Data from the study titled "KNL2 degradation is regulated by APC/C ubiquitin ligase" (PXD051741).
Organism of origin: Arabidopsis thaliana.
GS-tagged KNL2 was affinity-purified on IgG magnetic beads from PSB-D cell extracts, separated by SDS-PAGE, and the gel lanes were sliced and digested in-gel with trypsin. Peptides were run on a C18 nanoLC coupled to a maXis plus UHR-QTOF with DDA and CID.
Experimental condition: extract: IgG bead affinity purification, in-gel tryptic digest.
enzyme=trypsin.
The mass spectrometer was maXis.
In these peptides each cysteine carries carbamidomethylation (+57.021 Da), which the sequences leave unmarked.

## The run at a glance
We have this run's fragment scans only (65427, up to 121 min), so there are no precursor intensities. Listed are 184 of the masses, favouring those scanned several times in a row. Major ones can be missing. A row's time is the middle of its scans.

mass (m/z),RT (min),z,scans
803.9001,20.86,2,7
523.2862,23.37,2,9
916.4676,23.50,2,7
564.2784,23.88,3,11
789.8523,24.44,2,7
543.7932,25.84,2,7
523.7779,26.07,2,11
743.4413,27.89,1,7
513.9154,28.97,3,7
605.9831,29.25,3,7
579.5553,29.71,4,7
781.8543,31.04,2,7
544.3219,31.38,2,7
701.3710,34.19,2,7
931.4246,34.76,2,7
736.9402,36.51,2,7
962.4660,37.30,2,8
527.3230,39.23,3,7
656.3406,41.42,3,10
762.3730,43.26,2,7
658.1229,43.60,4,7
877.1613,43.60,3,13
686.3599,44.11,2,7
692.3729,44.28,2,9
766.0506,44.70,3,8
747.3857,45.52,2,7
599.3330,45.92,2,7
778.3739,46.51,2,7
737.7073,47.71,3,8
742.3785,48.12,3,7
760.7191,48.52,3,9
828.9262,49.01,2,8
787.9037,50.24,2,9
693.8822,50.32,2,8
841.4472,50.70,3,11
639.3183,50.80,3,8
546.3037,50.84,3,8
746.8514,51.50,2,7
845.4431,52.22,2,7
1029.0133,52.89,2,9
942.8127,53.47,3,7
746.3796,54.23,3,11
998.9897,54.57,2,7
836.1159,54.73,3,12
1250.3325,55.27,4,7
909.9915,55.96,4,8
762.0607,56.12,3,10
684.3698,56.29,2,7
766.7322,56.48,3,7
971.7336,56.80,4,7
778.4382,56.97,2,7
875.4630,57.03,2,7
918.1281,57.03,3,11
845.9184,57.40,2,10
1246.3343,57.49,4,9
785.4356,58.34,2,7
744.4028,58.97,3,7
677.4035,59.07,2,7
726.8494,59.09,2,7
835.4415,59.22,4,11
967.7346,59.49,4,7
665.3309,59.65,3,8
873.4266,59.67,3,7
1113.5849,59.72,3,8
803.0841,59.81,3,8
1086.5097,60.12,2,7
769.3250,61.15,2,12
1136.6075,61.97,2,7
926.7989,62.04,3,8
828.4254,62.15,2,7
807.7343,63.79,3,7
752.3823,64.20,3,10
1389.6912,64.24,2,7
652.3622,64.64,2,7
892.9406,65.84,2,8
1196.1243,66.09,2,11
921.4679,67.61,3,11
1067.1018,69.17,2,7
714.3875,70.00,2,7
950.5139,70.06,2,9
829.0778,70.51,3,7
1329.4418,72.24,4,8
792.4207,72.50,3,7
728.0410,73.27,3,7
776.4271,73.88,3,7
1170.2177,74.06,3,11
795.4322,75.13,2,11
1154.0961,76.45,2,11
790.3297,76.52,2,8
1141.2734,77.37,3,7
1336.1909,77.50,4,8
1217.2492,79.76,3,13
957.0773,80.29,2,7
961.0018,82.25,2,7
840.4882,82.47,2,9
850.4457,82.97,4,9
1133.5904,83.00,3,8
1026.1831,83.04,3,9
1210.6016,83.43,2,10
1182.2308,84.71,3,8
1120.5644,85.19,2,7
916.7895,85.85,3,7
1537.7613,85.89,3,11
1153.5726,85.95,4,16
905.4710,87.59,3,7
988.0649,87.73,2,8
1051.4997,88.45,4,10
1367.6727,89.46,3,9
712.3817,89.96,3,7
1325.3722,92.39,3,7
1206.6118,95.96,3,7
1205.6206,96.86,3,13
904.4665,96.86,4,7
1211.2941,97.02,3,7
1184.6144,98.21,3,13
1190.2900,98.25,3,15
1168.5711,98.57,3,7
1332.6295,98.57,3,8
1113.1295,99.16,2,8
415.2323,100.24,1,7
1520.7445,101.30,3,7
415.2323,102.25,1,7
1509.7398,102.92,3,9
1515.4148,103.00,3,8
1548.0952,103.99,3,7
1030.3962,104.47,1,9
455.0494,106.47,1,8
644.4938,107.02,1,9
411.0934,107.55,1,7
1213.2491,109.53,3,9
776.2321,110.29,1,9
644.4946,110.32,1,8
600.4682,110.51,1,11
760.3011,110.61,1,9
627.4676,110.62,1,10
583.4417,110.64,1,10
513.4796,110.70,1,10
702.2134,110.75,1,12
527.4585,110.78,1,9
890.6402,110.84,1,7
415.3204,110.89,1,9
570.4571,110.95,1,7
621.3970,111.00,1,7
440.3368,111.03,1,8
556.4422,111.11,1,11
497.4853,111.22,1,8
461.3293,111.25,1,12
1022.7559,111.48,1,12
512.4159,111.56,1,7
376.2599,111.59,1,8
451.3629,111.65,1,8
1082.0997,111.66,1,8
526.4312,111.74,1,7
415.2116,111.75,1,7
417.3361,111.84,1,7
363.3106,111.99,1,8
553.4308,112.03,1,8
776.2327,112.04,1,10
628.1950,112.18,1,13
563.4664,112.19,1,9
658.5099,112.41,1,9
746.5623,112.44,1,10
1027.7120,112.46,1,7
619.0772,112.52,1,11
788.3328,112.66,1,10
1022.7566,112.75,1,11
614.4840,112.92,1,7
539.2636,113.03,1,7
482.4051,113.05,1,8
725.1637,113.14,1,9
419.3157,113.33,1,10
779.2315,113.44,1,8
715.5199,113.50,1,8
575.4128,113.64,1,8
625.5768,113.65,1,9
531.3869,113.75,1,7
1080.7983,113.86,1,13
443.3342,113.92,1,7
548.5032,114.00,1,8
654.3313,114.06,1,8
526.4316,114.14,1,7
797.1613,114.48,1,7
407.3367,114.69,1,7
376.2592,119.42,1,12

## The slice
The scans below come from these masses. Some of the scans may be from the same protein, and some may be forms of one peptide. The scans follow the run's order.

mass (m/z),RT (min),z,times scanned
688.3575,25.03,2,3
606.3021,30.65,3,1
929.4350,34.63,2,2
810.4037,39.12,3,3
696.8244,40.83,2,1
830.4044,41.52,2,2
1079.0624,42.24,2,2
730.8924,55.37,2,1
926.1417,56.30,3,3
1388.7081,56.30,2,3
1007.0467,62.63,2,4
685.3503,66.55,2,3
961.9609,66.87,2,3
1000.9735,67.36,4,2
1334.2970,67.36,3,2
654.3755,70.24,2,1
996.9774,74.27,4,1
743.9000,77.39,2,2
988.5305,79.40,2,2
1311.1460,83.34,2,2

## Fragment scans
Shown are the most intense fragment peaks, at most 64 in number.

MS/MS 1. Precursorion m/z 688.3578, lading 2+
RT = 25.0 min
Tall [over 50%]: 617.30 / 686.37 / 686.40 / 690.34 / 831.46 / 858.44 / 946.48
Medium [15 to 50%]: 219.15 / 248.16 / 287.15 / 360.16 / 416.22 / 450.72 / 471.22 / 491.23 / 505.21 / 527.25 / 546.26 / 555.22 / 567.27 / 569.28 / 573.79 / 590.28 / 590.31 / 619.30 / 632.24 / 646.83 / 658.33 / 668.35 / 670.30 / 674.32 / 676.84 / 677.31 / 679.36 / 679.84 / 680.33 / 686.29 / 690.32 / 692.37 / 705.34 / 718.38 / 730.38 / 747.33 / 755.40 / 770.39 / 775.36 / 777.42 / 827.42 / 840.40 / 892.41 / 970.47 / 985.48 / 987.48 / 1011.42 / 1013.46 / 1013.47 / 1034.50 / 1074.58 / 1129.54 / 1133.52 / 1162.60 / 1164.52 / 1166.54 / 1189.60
Sequence: SVDKDLQNIDTK, probability 99%
Source protein: Protein HIRA (HIRA, Q9LXN4)
Assigned peaks: {"248.16": "y_2", "450.72": "b_8²⁺", "471.22": "internal-DLQN", "527.25": "b_5-H2O", "590.31": "y_5", "658.33": "b_6", "679.36": "parent-H2O²⁺", "679.84": "parent-NH3²⁺", "680.33": "parent-NH3²⁺ isotope", "718.38": "y_6", "831.46": "y_7", "946.48": "y_8", "1074.58": "y_9", "1189.60": "y_10"}

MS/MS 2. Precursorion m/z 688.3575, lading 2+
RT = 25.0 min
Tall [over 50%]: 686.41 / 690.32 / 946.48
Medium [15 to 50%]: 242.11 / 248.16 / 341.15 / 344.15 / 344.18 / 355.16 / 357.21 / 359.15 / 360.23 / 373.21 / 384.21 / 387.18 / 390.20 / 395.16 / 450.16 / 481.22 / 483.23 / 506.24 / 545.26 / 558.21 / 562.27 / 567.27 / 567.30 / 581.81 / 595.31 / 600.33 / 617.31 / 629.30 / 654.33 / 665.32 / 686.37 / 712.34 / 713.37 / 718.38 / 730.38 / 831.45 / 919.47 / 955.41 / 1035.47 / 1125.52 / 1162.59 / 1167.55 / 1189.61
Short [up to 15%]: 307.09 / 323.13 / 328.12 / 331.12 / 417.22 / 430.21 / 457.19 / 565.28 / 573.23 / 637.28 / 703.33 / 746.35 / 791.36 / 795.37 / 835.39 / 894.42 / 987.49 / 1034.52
Same precursor as scan 1 and at about the same time. Recurring here: scan 1's y_2, y_6, y_7, y_8 and y_10.
Sequence: SVDKDLQNIDTK, probability 90%
Source protein: Protein HIRA (HIRA, Q9LXN4)
Assigned peaks: {"248.16": "y_2", "545.26": "b_5", "595.31": "y_10²⁺", "718.38": "y_6", "831.45": "y_7", "946.48": "y_8", "1189.61": "y_10"}

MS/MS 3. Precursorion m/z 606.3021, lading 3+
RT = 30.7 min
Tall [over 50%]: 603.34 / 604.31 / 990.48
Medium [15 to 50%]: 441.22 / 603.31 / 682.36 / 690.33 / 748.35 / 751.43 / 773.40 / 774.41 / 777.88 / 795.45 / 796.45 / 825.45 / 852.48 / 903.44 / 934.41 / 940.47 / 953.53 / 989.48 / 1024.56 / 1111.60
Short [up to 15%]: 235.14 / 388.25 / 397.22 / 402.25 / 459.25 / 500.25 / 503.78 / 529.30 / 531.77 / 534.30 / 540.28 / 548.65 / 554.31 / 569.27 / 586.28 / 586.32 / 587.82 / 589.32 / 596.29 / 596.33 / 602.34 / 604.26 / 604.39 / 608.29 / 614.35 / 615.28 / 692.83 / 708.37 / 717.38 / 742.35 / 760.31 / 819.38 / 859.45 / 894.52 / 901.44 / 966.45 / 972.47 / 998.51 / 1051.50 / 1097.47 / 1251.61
Sequence: YVASGSDDQVIQIHER, probability 90%
Source protein: Protein HIRA (HIRA, Q9LXN4)
Assigned peaks: {"235.14": "a_2", "441.22": "y_3", "554.31": "y_4", "682.36": "y_5", "690.33": "y_12-NH3²⁺", "742.35": "y_13²⁺", "777.88": "y_14²⁺", "795.45": "y_6", "894.52": "y_7"}

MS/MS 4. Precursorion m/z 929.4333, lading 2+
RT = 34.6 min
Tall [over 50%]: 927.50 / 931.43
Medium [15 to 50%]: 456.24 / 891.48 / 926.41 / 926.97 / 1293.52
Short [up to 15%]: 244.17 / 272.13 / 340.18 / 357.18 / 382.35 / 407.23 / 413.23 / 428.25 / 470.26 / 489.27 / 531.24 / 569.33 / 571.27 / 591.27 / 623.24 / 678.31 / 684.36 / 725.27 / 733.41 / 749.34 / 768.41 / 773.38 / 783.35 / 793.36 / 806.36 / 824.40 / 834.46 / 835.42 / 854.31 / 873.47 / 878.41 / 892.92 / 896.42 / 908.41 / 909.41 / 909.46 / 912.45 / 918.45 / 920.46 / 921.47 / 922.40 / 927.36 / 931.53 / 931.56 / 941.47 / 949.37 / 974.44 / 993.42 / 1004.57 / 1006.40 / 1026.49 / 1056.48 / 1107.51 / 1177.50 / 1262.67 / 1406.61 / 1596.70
Sequence: SYSEEEELGTTTTSVPK, probability 90%
Source protein: Filament-like plant protein 6 (FPP6, Q9C698)
Assigned peaks: {"244.17": "y_2", "725.27": "b_6", "733.41": "y_7", "834.46": "y_8", "854.31": "b_7", "873.47": "y_9-H2O", "891.48": "y_9", "949.37": "b_8-H2O", "1004.57": "y_10", "1006.40": "b_9-H2O", "1596.70": "b_15-H2O"}

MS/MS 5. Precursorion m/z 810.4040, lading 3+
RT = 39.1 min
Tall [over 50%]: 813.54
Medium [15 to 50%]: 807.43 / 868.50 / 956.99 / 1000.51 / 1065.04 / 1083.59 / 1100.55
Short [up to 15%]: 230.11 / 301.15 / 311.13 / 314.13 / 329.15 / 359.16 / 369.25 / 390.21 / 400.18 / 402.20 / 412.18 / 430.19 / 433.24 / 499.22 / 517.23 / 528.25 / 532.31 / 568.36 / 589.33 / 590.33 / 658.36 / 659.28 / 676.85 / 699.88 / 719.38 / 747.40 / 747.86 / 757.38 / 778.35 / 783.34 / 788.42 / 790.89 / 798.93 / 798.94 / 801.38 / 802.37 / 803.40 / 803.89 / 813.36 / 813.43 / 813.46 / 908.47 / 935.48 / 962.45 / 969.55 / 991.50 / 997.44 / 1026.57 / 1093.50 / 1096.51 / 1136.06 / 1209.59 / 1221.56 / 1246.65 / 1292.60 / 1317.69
Sequence: SAAAESPSAVNHLTSAFTSPAPSTK, probability 90%
Source protein: Transducin/WD40 repeat-like superfamily protein (TWD40-2, F4KIH8)
Assigned peaks: {"230.11": "b_3", "301.15": "b_4", "359.16": "internal-AAES", "412.18": "b_5-H2O", "430.19": "b_5", "499.22": "b_6-H2O", "517.23": "b_6", "747.86": "b_16²⁺", "788.42": "y_8", "908.47": "y_18²⁺", "935.48": "y_9", "956.99": "y_19²⁺", "991.50": "y_20-H2O²⁺", "1000.51": "y_20²⁺", "1065.04": "y_21²⁺", "1100.55": "y_22²⁺", "1136.06": "y_23²⁺"}

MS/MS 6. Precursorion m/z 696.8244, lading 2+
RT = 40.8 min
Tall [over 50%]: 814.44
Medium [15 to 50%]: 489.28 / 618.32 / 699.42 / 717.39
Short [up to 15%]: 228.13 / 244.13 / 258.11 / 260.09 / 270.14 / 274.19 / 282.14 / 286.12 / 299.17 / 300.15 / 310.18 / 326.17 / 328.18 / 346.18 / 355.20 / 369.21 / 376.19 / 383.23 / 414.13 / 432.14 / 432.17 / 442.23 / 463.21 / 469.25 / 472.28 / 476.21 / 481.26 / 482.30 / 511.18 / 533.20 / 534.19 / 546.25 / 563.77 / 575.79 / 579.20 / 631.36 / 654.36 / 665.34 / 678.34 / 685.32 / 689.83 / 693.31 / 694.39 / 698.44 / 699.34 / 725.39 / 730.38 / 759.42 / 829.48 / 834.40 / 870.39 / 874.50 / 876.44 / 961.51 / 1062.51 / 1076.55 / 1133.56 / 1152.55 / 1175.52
Sequence: GDSGDFPVEISNR, probability 99%
Source protein: Protein HIRA (HIRA, Q9LXN4)
Assigned peaks: {"260.09": "b_3", "326.17": "internal-PVE", "376.19": "y_3", "414.13": "b_5-H2O", "432.14": "b_5", "481.26": "y_8²⁺", "489.28": "y_4", "579.20": "b_6", "618.32": "y_5", "717.39": "y_6", "814.44": "y_7", "961.51": "y_8", "1076.55": "y_9", "1133.56": "y_10"}

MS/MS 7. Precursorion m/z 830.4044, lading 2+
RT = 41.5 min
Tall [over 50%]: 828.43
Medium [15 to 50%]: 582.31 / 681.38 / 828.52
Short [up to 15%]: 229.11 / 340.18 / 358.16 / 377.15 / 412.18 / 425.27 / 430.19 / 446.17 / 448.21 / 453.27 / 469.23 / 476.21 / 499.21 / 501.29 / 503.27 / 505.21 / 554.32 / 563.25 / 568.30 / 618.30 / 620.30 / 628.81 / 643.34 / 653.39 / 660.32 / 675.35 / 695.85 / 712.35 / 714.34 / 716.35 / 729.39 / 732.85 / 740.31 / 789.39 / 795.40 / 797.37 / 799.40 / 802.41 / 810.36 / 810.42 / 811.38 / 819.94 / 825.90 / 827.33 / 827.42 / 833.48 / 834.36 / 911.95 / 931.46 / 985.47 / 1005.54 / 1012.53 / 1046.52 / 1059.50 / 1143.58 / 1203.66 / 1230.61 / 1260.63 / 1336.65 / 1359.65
Sequence: SAAAESPSAVNHLTSAF, probability 99%
Source protein: Transducin/WD40 repeat-like superfamily protein (TWD40-2, F4KIH8)
Assigned peaks: {"412.18": "b_5-H2O", "430.19": "b_5", "499.21": "b_6-H2O", "618.30": "b_13²⁺", "660.32": "b_14-NH3²⁺", "675.35": "y_6", "789.39": "y_7", "985.47": "b_11", "1046.52": "y_10", "1143.58": "y_11", "1230.61": "y_12", "1336.65": "b_14", "1359.65": "y_13"}

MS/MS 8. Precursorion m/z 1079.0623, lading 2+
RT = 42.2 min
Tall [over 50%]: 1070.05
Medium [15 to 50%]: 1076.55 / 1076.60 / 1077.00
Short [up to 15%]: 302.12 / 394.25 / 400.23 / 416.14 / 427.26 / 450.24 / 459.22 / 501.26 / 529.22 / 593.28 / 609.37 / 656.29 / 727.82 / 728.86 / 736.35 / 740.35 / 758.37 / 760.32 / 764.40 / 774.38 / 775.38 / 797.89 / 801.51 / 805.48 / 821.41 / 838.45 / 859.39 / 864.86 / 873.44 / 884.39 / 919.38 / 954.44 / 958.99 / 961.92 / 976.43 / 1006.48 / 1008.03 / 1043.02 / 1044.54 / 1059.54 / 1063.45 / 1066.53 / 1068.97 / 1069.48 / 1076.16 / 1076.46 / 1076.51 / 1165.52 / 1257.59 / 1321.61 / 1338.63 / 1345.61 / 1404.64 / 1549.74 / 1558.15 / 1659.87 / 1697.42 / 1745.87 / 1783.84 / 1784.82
Sequence: QIVAPVPHDSYSVLSVSSSGK, probability 60%
Source protein: Transducin/WD40 repeat-like superfamily protein (TWD40-2, F4KIH8), if the peptide is right
Assigned peaks: {"394.25": "b_4-H2O", "775.38": "y_15²⁺", "873.44": "y_17²⁺", "1044.54": "b_10", "1070.05": "parent-H2O²⁺", "1549.74": "y_15", "1745.87": "y_17"}

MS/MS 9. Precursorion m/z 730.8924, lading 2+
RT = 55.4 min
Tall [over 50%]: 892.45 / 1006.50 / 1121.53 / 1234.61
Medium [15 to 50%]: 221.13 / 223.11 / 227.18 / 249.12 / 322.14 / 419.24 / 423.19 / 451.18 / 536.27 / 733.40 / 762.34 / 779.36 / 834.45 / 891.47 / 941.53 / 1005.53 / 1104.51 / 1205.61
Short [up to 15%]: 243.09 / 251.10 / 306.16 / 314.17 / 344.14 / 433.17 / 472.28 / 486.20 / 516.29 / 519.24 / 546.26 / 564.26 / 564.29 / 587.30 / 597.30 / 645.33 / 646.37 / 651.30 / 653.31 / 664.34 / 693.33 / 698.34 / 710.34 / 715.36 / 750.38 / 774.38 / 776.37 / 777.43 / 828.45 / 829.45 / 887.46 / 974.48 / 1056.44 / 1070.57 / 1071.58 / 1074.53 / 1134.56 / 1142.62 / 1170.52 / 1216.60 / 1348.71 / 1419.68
Sequence: ILLDDGTSNILMR, probability 99%
Source protein: Transducin/WD40 repeat-like superfamily protein (TWD40-2, F4KIH8)
Assigned peaks: {"227.18": "b_2", "306.16": "y_2", "344.14": "internal-LDD", "419.24": "y_3", "646.37": "y_5", "733.40": "y_6", "834.45": "y_7", "891.47": "y_8", "1006.50": "y_9", "1121.53": "y_10", "1216.60": "y_11-H2O", "1234.61": "y_11"}

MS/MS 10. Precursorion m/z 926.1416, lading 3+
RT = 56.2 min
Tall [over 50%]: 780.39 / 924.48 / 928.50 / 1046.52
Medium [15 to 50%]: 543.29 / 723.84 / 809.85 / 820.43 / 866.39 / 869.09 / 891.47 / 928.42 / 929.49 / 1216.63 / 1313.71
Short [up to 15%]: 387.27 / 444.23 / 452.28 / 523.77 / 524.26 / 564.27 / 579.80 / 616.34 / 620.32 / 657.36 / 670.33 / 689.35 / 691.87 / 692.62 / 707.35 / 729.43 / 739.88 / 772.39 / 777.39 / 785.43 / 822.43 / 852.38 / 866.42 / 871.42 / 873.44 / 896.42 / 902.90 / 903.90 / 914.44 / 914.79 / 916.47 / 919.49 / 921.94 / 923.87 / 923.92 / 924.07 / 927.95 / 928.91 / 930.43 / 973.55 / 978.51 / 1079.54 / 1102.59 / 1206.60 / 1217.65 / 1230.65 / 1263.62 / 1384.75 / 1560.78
Sequence: LLNFQLSNTANPSLGNNSALSESGLSK, probability 99%
Source protein: Transducin/WD40 repeat-like superfamily protein (TWD40-2, F4KIH8)
Assigned peaks: {"616.34": "b_5", "620.32": "y_6", "689.35": "y_7-H2O", "707.35": "y_7", "729.43": "b_6", "772.39": "y_16-NH3²⁺", "820.43": "y_8", "873.44": "y_18²⁺", "891.47": "y_9", "978.51": "y_10", "1102.59": "b_10", "1206.60": "y_12", "1216.63": "b_11", "1263.62": "y_13", "1560.78": "y_16"}

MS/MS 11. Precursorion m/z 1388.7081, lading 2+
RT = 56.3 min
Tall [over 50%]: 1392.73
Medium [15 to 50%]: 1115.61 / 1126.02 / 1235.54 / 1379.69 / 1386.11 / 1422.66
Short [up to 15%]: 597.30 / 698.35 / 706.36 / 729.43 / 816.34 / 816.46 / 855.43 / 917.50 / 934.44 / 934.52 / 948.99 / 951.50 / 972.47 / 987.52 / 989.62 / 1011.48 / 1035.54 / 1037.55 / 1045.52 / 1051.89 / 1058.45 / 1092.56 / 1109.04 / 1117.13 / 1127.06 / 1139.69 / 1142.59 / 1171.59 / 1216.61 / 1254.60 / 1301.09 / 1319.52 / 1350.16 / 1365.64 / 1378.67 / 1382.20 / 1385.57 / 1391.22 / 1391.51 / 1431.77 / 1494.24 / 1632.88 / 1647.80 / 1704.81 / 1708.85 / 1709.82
Sequence: LLNFQLSNTANPSLGNNSALSESGLSK, probability 60%
Source protein: Transducin/WD40 repeat-like superfamily protein (TWD40-2, F4KIH8), if the peptide is right
Assigned peaks: {"729.43": "b_6", "816.46": "b_7", "972.47": "y_20-NH3²⁺", "1092.56": "y_11", "1216.61": "b_11", "1379.69": "parent-H2O²⁺"}

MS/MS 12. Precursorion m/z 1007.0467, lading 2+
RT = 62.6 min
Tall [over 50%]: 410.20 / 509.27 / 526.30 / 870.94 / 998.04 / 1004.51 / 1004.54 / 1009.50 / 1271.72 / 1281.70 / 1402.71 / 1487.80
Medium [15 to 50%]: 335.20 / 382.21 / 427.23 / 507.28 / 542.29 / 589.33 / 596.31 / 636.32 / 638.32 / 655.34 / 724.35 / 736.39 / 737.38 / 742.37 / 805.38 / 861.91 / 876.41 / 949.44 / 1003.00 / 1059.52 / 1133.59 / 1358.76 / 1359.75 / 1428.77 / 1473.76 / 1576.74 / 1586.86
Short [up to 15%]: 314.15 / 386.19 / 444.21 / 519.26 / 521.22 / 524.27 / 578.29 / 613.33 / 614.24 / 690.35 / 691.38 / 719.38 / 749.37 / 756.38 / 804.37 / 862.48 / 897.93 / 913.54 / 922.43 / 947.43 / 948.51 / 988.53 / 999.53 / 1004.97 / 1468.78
Sequence: QANLVESPAQLLLETASTK, probability 99%
Source protein: Protein HIRA (HIRA, Q9LXN4)
Assigned peaks: {"314.15": "b_3", "335.20": "y_3", "410.20": "b_4-NH3", "427.23": "b_4", "507.28": "y_5", "509.27": "b_5-NH3", "526.30": "b_5", "636.32": "y_6", "638.32": "b_6-NH3", "655.34": "b_6", "724.35": "b_7-H2O", "742.37": "b_7", "862.48": "y_8", "998.04": "parent-H2O²⁺", "1133.59": "b_11-H2O", "1271.72": "y_12", "1358.76": "y_13", "1359.75": "b_13-H2O", "1487.80": "y_14", "1586.86": "y_15"}

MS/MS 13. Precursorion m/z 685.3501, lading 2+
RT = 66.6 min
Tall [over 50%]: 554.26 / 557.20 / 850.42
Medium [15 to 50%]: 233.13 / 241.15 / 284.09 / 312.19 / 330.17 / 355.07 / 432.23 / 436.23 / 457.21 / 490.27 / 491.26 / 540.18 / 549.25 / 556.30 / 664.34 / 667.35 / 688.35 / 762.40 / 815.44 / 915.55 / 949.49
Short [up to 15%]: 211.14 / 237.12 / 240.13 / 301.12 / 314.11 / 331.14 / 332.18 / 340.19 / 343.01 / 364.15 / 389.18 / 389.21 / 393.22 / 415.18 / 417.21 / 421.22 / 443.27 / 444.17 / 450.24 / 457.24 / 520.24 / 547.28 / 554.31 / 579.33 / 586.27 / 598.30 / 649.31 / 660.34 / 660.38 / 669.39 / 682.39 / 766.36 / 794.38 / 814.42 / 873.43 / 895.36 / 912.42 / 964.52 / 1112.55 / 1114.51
Sequence: GSLYVWDLFNR, probability 99%
Source protein: Protein HIRA (HIRA, Q9LXN4)
Assigned peaks: {"240.13": "b_3-H2O", "436.23": "y_3", "664.34": "y_5", "688.35": "b_6-H2O", "850.42": "y_6", "949.49": "y_7", "1112.55": "y_8"}

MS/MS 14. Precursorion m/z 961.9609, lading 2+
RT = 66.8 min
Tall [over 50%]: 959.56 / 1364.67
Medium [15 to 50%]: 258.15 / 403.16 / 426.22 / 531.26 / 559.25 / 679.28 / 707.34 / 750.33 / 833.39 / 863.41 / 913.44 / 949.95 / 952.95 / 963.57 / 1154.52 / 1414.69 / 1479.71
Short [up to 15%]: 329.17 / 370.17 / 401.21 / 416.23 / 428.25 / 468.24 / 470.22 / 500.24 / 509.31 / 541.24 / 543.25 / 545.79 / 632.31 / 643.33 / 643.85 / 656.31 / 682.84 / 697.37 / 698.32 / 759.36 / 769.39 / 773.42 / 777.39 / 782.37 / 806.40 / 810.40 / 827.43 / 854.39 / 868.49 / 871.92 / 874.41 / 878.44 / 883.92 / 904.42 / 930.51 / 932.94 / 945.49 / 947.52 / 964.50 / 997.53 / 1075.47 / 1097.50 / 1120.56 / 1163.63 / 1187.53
Sequence: GVTWDPIGSFIASQSDDK, probability 99%
Source protein: Protein HIRA (HIRA, Q9LXN4)
Assigned peaks: {"258.15": "b_3", "403.16": "internal-TWD", "426.22": "b_4-H2O", "531.26": "a_5", "541.24": "b_5-H2O", "559.25": "b_5", "656.31": "b_6", "679.28": "y_6", "682.84": "y_13²⁺", "750.33": "y_7", "769.39": "b_7", "833.39": "y_15²⁺", "863.41": "y_8", "883.92": "y_16²⁺", "913.44": "b_9", "952.95": "parent-H2O²⁺", "1097.50": "y_10", "1154.52": "y_11", "1364.67": "y_13", "1479.71": "y_14"}

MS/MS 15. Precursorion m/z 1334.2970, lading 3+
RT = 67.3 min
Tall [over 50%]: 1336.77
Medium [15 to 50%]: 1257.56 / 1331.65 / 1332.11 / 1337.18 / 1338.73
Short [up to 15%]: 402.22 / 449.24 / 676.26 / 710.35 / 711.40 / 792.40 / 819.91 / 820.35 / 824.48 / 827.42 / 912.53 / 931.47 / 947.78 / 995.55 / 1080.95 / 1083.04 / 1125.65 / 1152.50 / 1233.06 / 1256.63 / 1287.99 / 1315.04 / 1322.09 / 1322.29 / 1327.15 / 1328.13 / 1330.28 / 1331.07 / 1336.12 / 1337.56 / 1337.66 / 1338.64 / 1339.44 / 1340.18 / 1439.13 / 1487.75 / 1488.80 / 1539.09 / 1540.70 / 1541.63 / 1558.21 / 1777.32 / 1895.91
Sequence: ISPVAATAISTIQSM[Oxidation]PLSGFGNSNVSSFSSYDDGFSSQK, probability 60%
Source protein: Transducin/WD40 repeat-like superfamily protein (TWD40-2, F4KIH8), if the peptide is right
Assigned peaks: {"449.24": "y_4", "711.40": "b_8", "824.48": "b_9", "1125.65": "b_12", "1152.50": "y_22²⁺", "1257.56": "y_24²⁺", "1331.07": "y_25²⁺", "1541.63": "y_14"}

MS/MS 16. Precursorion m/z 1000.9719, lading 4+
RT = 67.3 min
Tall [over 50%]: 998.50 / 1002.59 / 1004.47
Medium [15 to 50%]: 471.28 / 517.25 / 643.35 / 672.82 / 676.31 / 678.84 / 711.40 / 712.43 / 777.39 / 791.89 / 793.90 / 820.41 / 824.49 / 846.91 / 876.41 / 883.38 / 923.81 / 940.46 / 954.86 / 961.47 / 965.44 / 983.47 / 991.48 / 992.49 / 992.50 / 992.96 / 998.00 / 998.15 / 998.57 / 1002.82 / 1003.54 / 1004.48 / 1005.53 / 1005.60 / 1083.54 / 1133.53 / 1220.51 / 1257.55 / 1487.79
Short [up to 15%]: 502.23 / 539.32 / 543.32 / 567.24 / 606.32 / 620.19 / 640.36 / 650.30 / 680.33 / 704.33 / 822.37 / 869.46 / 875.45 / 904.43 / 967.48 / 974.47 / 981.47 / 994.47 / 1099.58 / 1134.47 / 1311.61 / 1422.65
Sequence: ISPVAATAISTIQSM[Oxidation]PLSGFGNSNVSSFSSYDDGFSSQK, probability 60%
Source protein: Transducin/WD40 repeat-like superfamily protein (TWD40-2, F4KIH8), if the peptide is right
Assigned peaks: {"539.32": "b_6", "567.24": "y_10²⁺", "640.36": "b_7", "711.40": "b_8", "824.49": "b_9", "883.38": "y_8", "1220.51": "y_11", "1257.55": "y_24²⁺", "1487.79": "b_15"}

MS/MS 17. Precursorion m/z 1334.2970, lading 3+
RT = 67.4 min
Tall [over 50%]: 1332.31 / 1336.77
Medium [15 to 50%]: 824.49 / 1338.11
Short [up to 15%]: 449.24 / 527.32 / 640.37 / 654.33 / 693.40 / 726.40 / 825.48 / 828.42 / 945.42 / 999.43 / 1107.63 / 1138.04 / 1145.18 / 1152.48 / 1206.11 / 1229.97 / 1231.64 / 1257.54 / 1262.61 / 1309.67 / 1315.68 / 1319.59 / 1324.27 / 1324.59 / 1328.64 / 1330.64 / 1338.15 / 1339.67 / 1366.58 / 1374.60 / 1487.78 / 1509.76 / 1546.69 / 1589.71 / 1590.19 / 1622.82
Sequence: ISPVAATAISTIQSM[Oxidation]PLSGFGNSNVSSFSSYDDGFSSQK, probability 60%
Source protein: Transducin/WD40 repeat-like superfamily protein (TWD40-2, F4KIH8), if the peptide is right
Assigned peaks: {"449.24": "y_4", "640.37": "b_7", "693.40": "b_8-H2O", "824.49": "b_9", "1107.63": "b_12-H2O", "1152.48": "y_22²⁺", "1257.54": "y_24²⁺", "1328.64": "parent-NH3³⁺", "1374.60": "y_26²⁺", "1487.78": "b_15"}

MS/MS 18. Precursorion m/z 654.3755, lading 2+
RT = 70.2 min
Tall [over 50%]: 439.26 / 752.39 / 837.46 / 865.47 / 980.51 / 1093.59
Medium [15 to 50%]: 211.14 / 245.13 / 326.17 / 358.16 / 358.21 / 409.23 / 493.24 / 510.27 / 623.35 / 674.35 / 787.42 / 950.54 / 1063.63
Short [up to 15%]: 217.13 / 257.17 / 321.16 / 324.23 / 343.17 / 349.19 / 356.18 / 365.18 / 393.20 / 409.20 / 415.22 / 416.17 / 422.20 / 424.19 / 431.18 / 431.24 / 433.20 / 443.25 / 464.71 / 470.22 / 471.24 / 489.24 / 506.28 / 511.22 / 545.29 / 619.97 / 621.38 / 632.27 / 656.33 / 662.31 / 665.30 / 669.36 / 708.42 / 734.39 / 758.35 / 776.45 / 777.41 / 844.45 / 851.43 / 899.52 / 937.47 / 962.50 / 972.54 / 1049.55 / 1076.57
Sequence: [Delta:H(2)C(2)]-FAILESVLPHR, probability 65%
Source protein: Transducin/WD40 repeat-like superfamily protein (TWD40-2, F4KIH8), if the peptide is right
Assigned peaks: {"217.13": "a_2", "245.13": "b_2", "358.21": "b_3", "409.23": "y_3", "443.25": "internal-ILES", "621.38": "y_5", "669.36": "b_6-H2O", "708.42": "y_6", "837.46": "y_7", "899.52": "b_8", "950.54": "y_8", "1063.63": "y_9"}

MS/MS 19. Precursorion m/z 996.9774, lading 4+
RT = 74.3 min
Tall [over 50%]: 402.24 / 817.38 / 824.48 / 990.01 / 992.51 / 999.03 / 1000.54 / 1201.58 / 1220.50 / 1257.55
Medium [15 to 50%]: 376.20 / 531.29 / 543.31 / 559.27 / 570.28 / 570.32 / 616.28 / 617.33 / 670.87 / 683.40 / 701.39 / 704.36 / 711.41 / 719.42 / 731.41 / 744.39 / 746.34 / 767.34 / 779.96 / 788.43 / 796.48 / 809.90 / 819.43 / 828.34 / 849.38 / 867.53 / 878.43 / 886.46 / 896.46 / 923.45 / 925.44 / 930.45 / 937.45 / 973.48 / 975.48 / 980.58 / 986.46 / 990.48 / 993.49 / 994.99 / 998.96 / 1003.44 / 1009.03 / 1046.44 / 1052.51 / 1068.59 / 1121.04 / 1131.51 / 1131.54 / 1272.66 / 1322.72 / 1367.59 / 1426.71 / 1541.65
Sequence: ISPVAATAISTIQSMPLSGFGNSNVSSFSSYDDGFSSQK, probability 60%
Source protein: Transducin/WD40 repeat-like superfamily protein (TWD40-2, F4KIH8), if the peptide is right
Assigned peaks: {"711.41": "b_8", "824.48": "b_9", "1046.44": "y_9", "1220.50": "y_11", "1257.55": "y_24²⁺", "1322.72": "b_14-H2O", "1367.59": "y_12", "1541.65": "y_14"}

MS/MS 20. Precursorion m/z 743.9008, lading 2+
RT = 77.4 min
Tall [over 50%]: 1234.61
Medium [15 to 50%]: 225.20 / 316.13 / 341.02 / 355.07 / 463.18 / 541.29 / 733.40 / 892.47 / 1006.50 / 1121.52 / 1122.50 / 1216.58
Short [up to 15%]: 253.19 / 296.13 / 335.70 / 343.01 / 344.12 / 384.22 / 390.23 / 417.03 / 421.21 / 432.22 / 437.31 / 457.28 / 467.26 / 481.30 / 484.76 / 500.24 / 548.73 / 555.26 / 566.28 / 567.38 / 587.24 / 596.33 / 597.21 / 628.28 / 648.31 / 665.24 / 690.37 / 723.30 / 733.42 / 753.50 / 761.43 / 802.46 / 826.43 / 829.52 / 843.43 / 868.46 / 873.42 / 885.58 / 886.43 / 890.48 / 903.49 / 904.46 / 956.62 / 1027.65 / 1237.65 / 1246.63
Sequence: [Delta:H(2)C(2)]-ILLDDGTSNILMR, probability 35%
Source protein: Transducin/WD40 repeat-like superfamily protein (TWD40-2, F4KIH8), if the peptide is right
Assigned peaks: {"225.20": "a_2", "253.19": "b_2", "481.30": "b_4", "596.33": "b_5", "733.40": "y_6", "1006.50": "y_9", "1121.52": "y_10", "1216.58": "y_11-H2O", "1234.61": "y_11"}

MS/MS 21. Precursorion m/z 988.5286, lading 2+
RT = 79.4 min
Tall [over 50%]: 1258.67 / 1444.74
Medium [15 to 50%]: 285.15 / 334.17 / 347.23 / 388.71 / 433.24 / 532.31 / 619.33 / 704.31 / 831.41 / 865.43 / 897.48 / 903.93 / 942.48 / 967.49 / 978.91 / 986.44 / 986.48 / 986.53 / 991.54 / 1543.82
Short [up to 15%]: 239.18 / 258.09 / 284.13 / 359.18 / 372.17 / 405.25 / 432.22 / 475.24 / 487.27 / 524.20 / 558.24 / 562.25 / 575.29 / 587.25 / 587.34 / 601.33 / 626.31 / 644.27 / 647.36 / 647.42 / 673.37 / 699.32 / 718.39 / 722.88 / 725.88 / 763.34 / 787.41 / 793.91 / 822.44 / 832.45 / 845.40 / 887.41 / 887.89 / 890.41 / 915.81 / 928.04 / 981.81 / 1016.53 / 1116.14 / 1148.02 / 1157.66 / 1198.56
Sequence: YVAVVWPDILYFSIYK, probability 90%
Source protein: Transducin/WD40 repeat-like superfamily protein (TWD40-2, F4KIH8)
Assigned peaks: {"334.17": "b_3", "405.25": "y_3-H2O", "433.24": "b_4", "532.31": "b_5", "718.39": "b_6", "722.88": "y_11²⁺", "1258.67": "y_10", "1444.74": "y_11", "1543.82": "y_12"}

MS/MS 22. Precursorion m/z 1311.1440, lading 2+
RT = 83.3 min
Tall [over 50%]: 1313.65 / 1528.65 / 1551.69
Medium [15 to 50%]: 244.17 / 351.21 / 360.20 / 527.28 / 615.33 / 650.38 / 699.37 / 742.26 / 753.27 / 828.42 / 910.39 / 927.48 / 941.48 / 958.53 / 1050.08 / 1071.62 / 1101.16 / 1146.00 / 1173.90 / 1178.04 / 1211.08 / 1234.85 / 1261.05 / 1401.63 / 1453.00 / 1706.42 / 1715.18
Sequence: LLNEFIDLLSEYEDVETADPAPK, probability 90%
Source protein: Protein HIRA (HIRA, Q9LXN4)
Assigned peaks: {"527.28": "y_5", "699.37": "y_7", "828.42": "y_8", "927.48": "y_9", "958.53": "b_8", "1071.62": "b_9"}

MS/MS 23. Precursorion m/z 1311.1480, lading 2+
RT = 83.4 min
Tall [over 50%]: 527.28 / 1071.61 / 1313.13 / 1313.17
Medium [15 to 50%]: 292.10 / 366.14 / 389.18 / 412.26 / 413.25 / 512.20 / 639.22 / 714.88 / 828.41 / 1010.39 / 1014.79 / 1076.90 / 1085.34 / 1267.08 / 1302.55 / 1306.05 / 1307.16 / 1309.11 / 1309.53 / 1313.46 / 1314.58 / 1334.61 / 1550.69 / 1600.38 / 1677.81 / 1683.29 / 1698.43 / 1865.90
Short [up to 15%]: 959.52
Same precursor as scan 22 and at about the same time. Recurring here: that scan's b_9, y_5 and y_8.
Sequence: LLNEFIDLLSEYEDVETADPAPK, probability 60%
Source protein: Protein HIRA (HIRA, Q9LXN4), if the peptide is right
Assigned peaks: {"527.28": "y_5", "828.41": "y_8", "1071.61": "b_9", "1334.61": "y_12", "1550.69": "y_14"}

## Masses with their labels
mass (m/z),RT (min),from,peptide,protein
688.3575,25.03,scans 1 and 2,SVDKDLQNIDTK,HIRA
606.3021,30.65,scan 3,YVASGSDDQVIQIHER,HIRA
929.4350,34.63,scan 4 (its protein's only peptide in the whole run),SYSEEEELGTTTTSVPK,FPP6 (rests on one peptide)
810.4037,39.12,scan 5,SAAAESPSAVNHLTSAFTSPAPSTK,TWD40-2
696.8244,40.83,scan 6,GDSGDFPVEISNR,HIRA
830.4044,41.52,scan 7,SAAAESPSAVNHLTSAF,TWD40-2
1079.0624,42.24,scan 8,QIVAPVPHDSYSVLSVSSSGK (uncertain),"TWD40-2, if the peptide is right"
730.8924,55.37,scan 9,ILLDDGTSNILMR,TWD40-2
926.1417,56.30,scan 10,LLNFQLSNTANPSLGNNSALSESGLSK,TWD40-2
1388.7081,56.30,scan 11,LLNFQLSNTANPSLGNNSALSESGLSK (uncertain),"TWD40-2, if the peptide is right"
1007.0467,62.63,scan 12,QANLVESPAQLLLETASTK,HIRA
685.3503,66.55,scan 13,GSLYVWDLFNR,HIRA
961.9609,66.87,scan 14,GVTWDPIGSFIASQSDDK,HIRA
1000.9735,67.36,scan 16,ISPVAATAISTIQSM[Oxidation]PLSGFGNSNVSSFSSYDDGFSSQK (uncertain),"TWD40-2, if the peptide is right"
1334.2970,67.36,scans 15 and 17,ISPVAATAISTIQSM[Oxidation]PLSGFGNSNVSSFSSYDDGFSSQK (uncertain),"TWD40-2, if the peptide is right"
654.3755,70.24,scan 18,[Delta:H(2)C(2)]-FAILESVLPHR (uncertain),"TWD40-2, if the peptide is right"
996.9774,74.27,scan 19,ISPVAATAISTIQSMPLSGFGNSNVSSFSSYDDGFSSQK (uncertain),"TWD40-2, if the peptide is right"
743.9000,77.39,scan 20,[Delta:H(2)C(2)]-ILLDDGTSNILMR (only a guess),"TWD40-2, if the peptide is right"
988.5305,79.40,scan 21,YVAVVWPDILYFSIYK,TWD40-2
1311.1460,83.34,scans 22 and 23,LLNEFIDLLSEYEDVETADPAPK,HIRA

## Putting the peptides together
- Scans 1, 2, 3, 6, 12, 13, 14 and 22: 7 peptides of Protein HIRA (HIRA, Q9LXN4). These scans cover residues 44-55, 80-95, 172-189, 393-411, 521-533, 712-722 and 930-952 of its 1024 residues. Scan 23 may belong here too.
- Scans 5, 7, 9, 10 and 21: 5 peptides of Transducin/WD40 repeat-like superfamily protein (TWD40-2, F4KIH8). These scans cover residues 107-131, 430-456, 492-507 and 580-592 of its 1377 residues. Scans 8, 11, 15, 16, 17, 18, 19 and 20 may belong here too.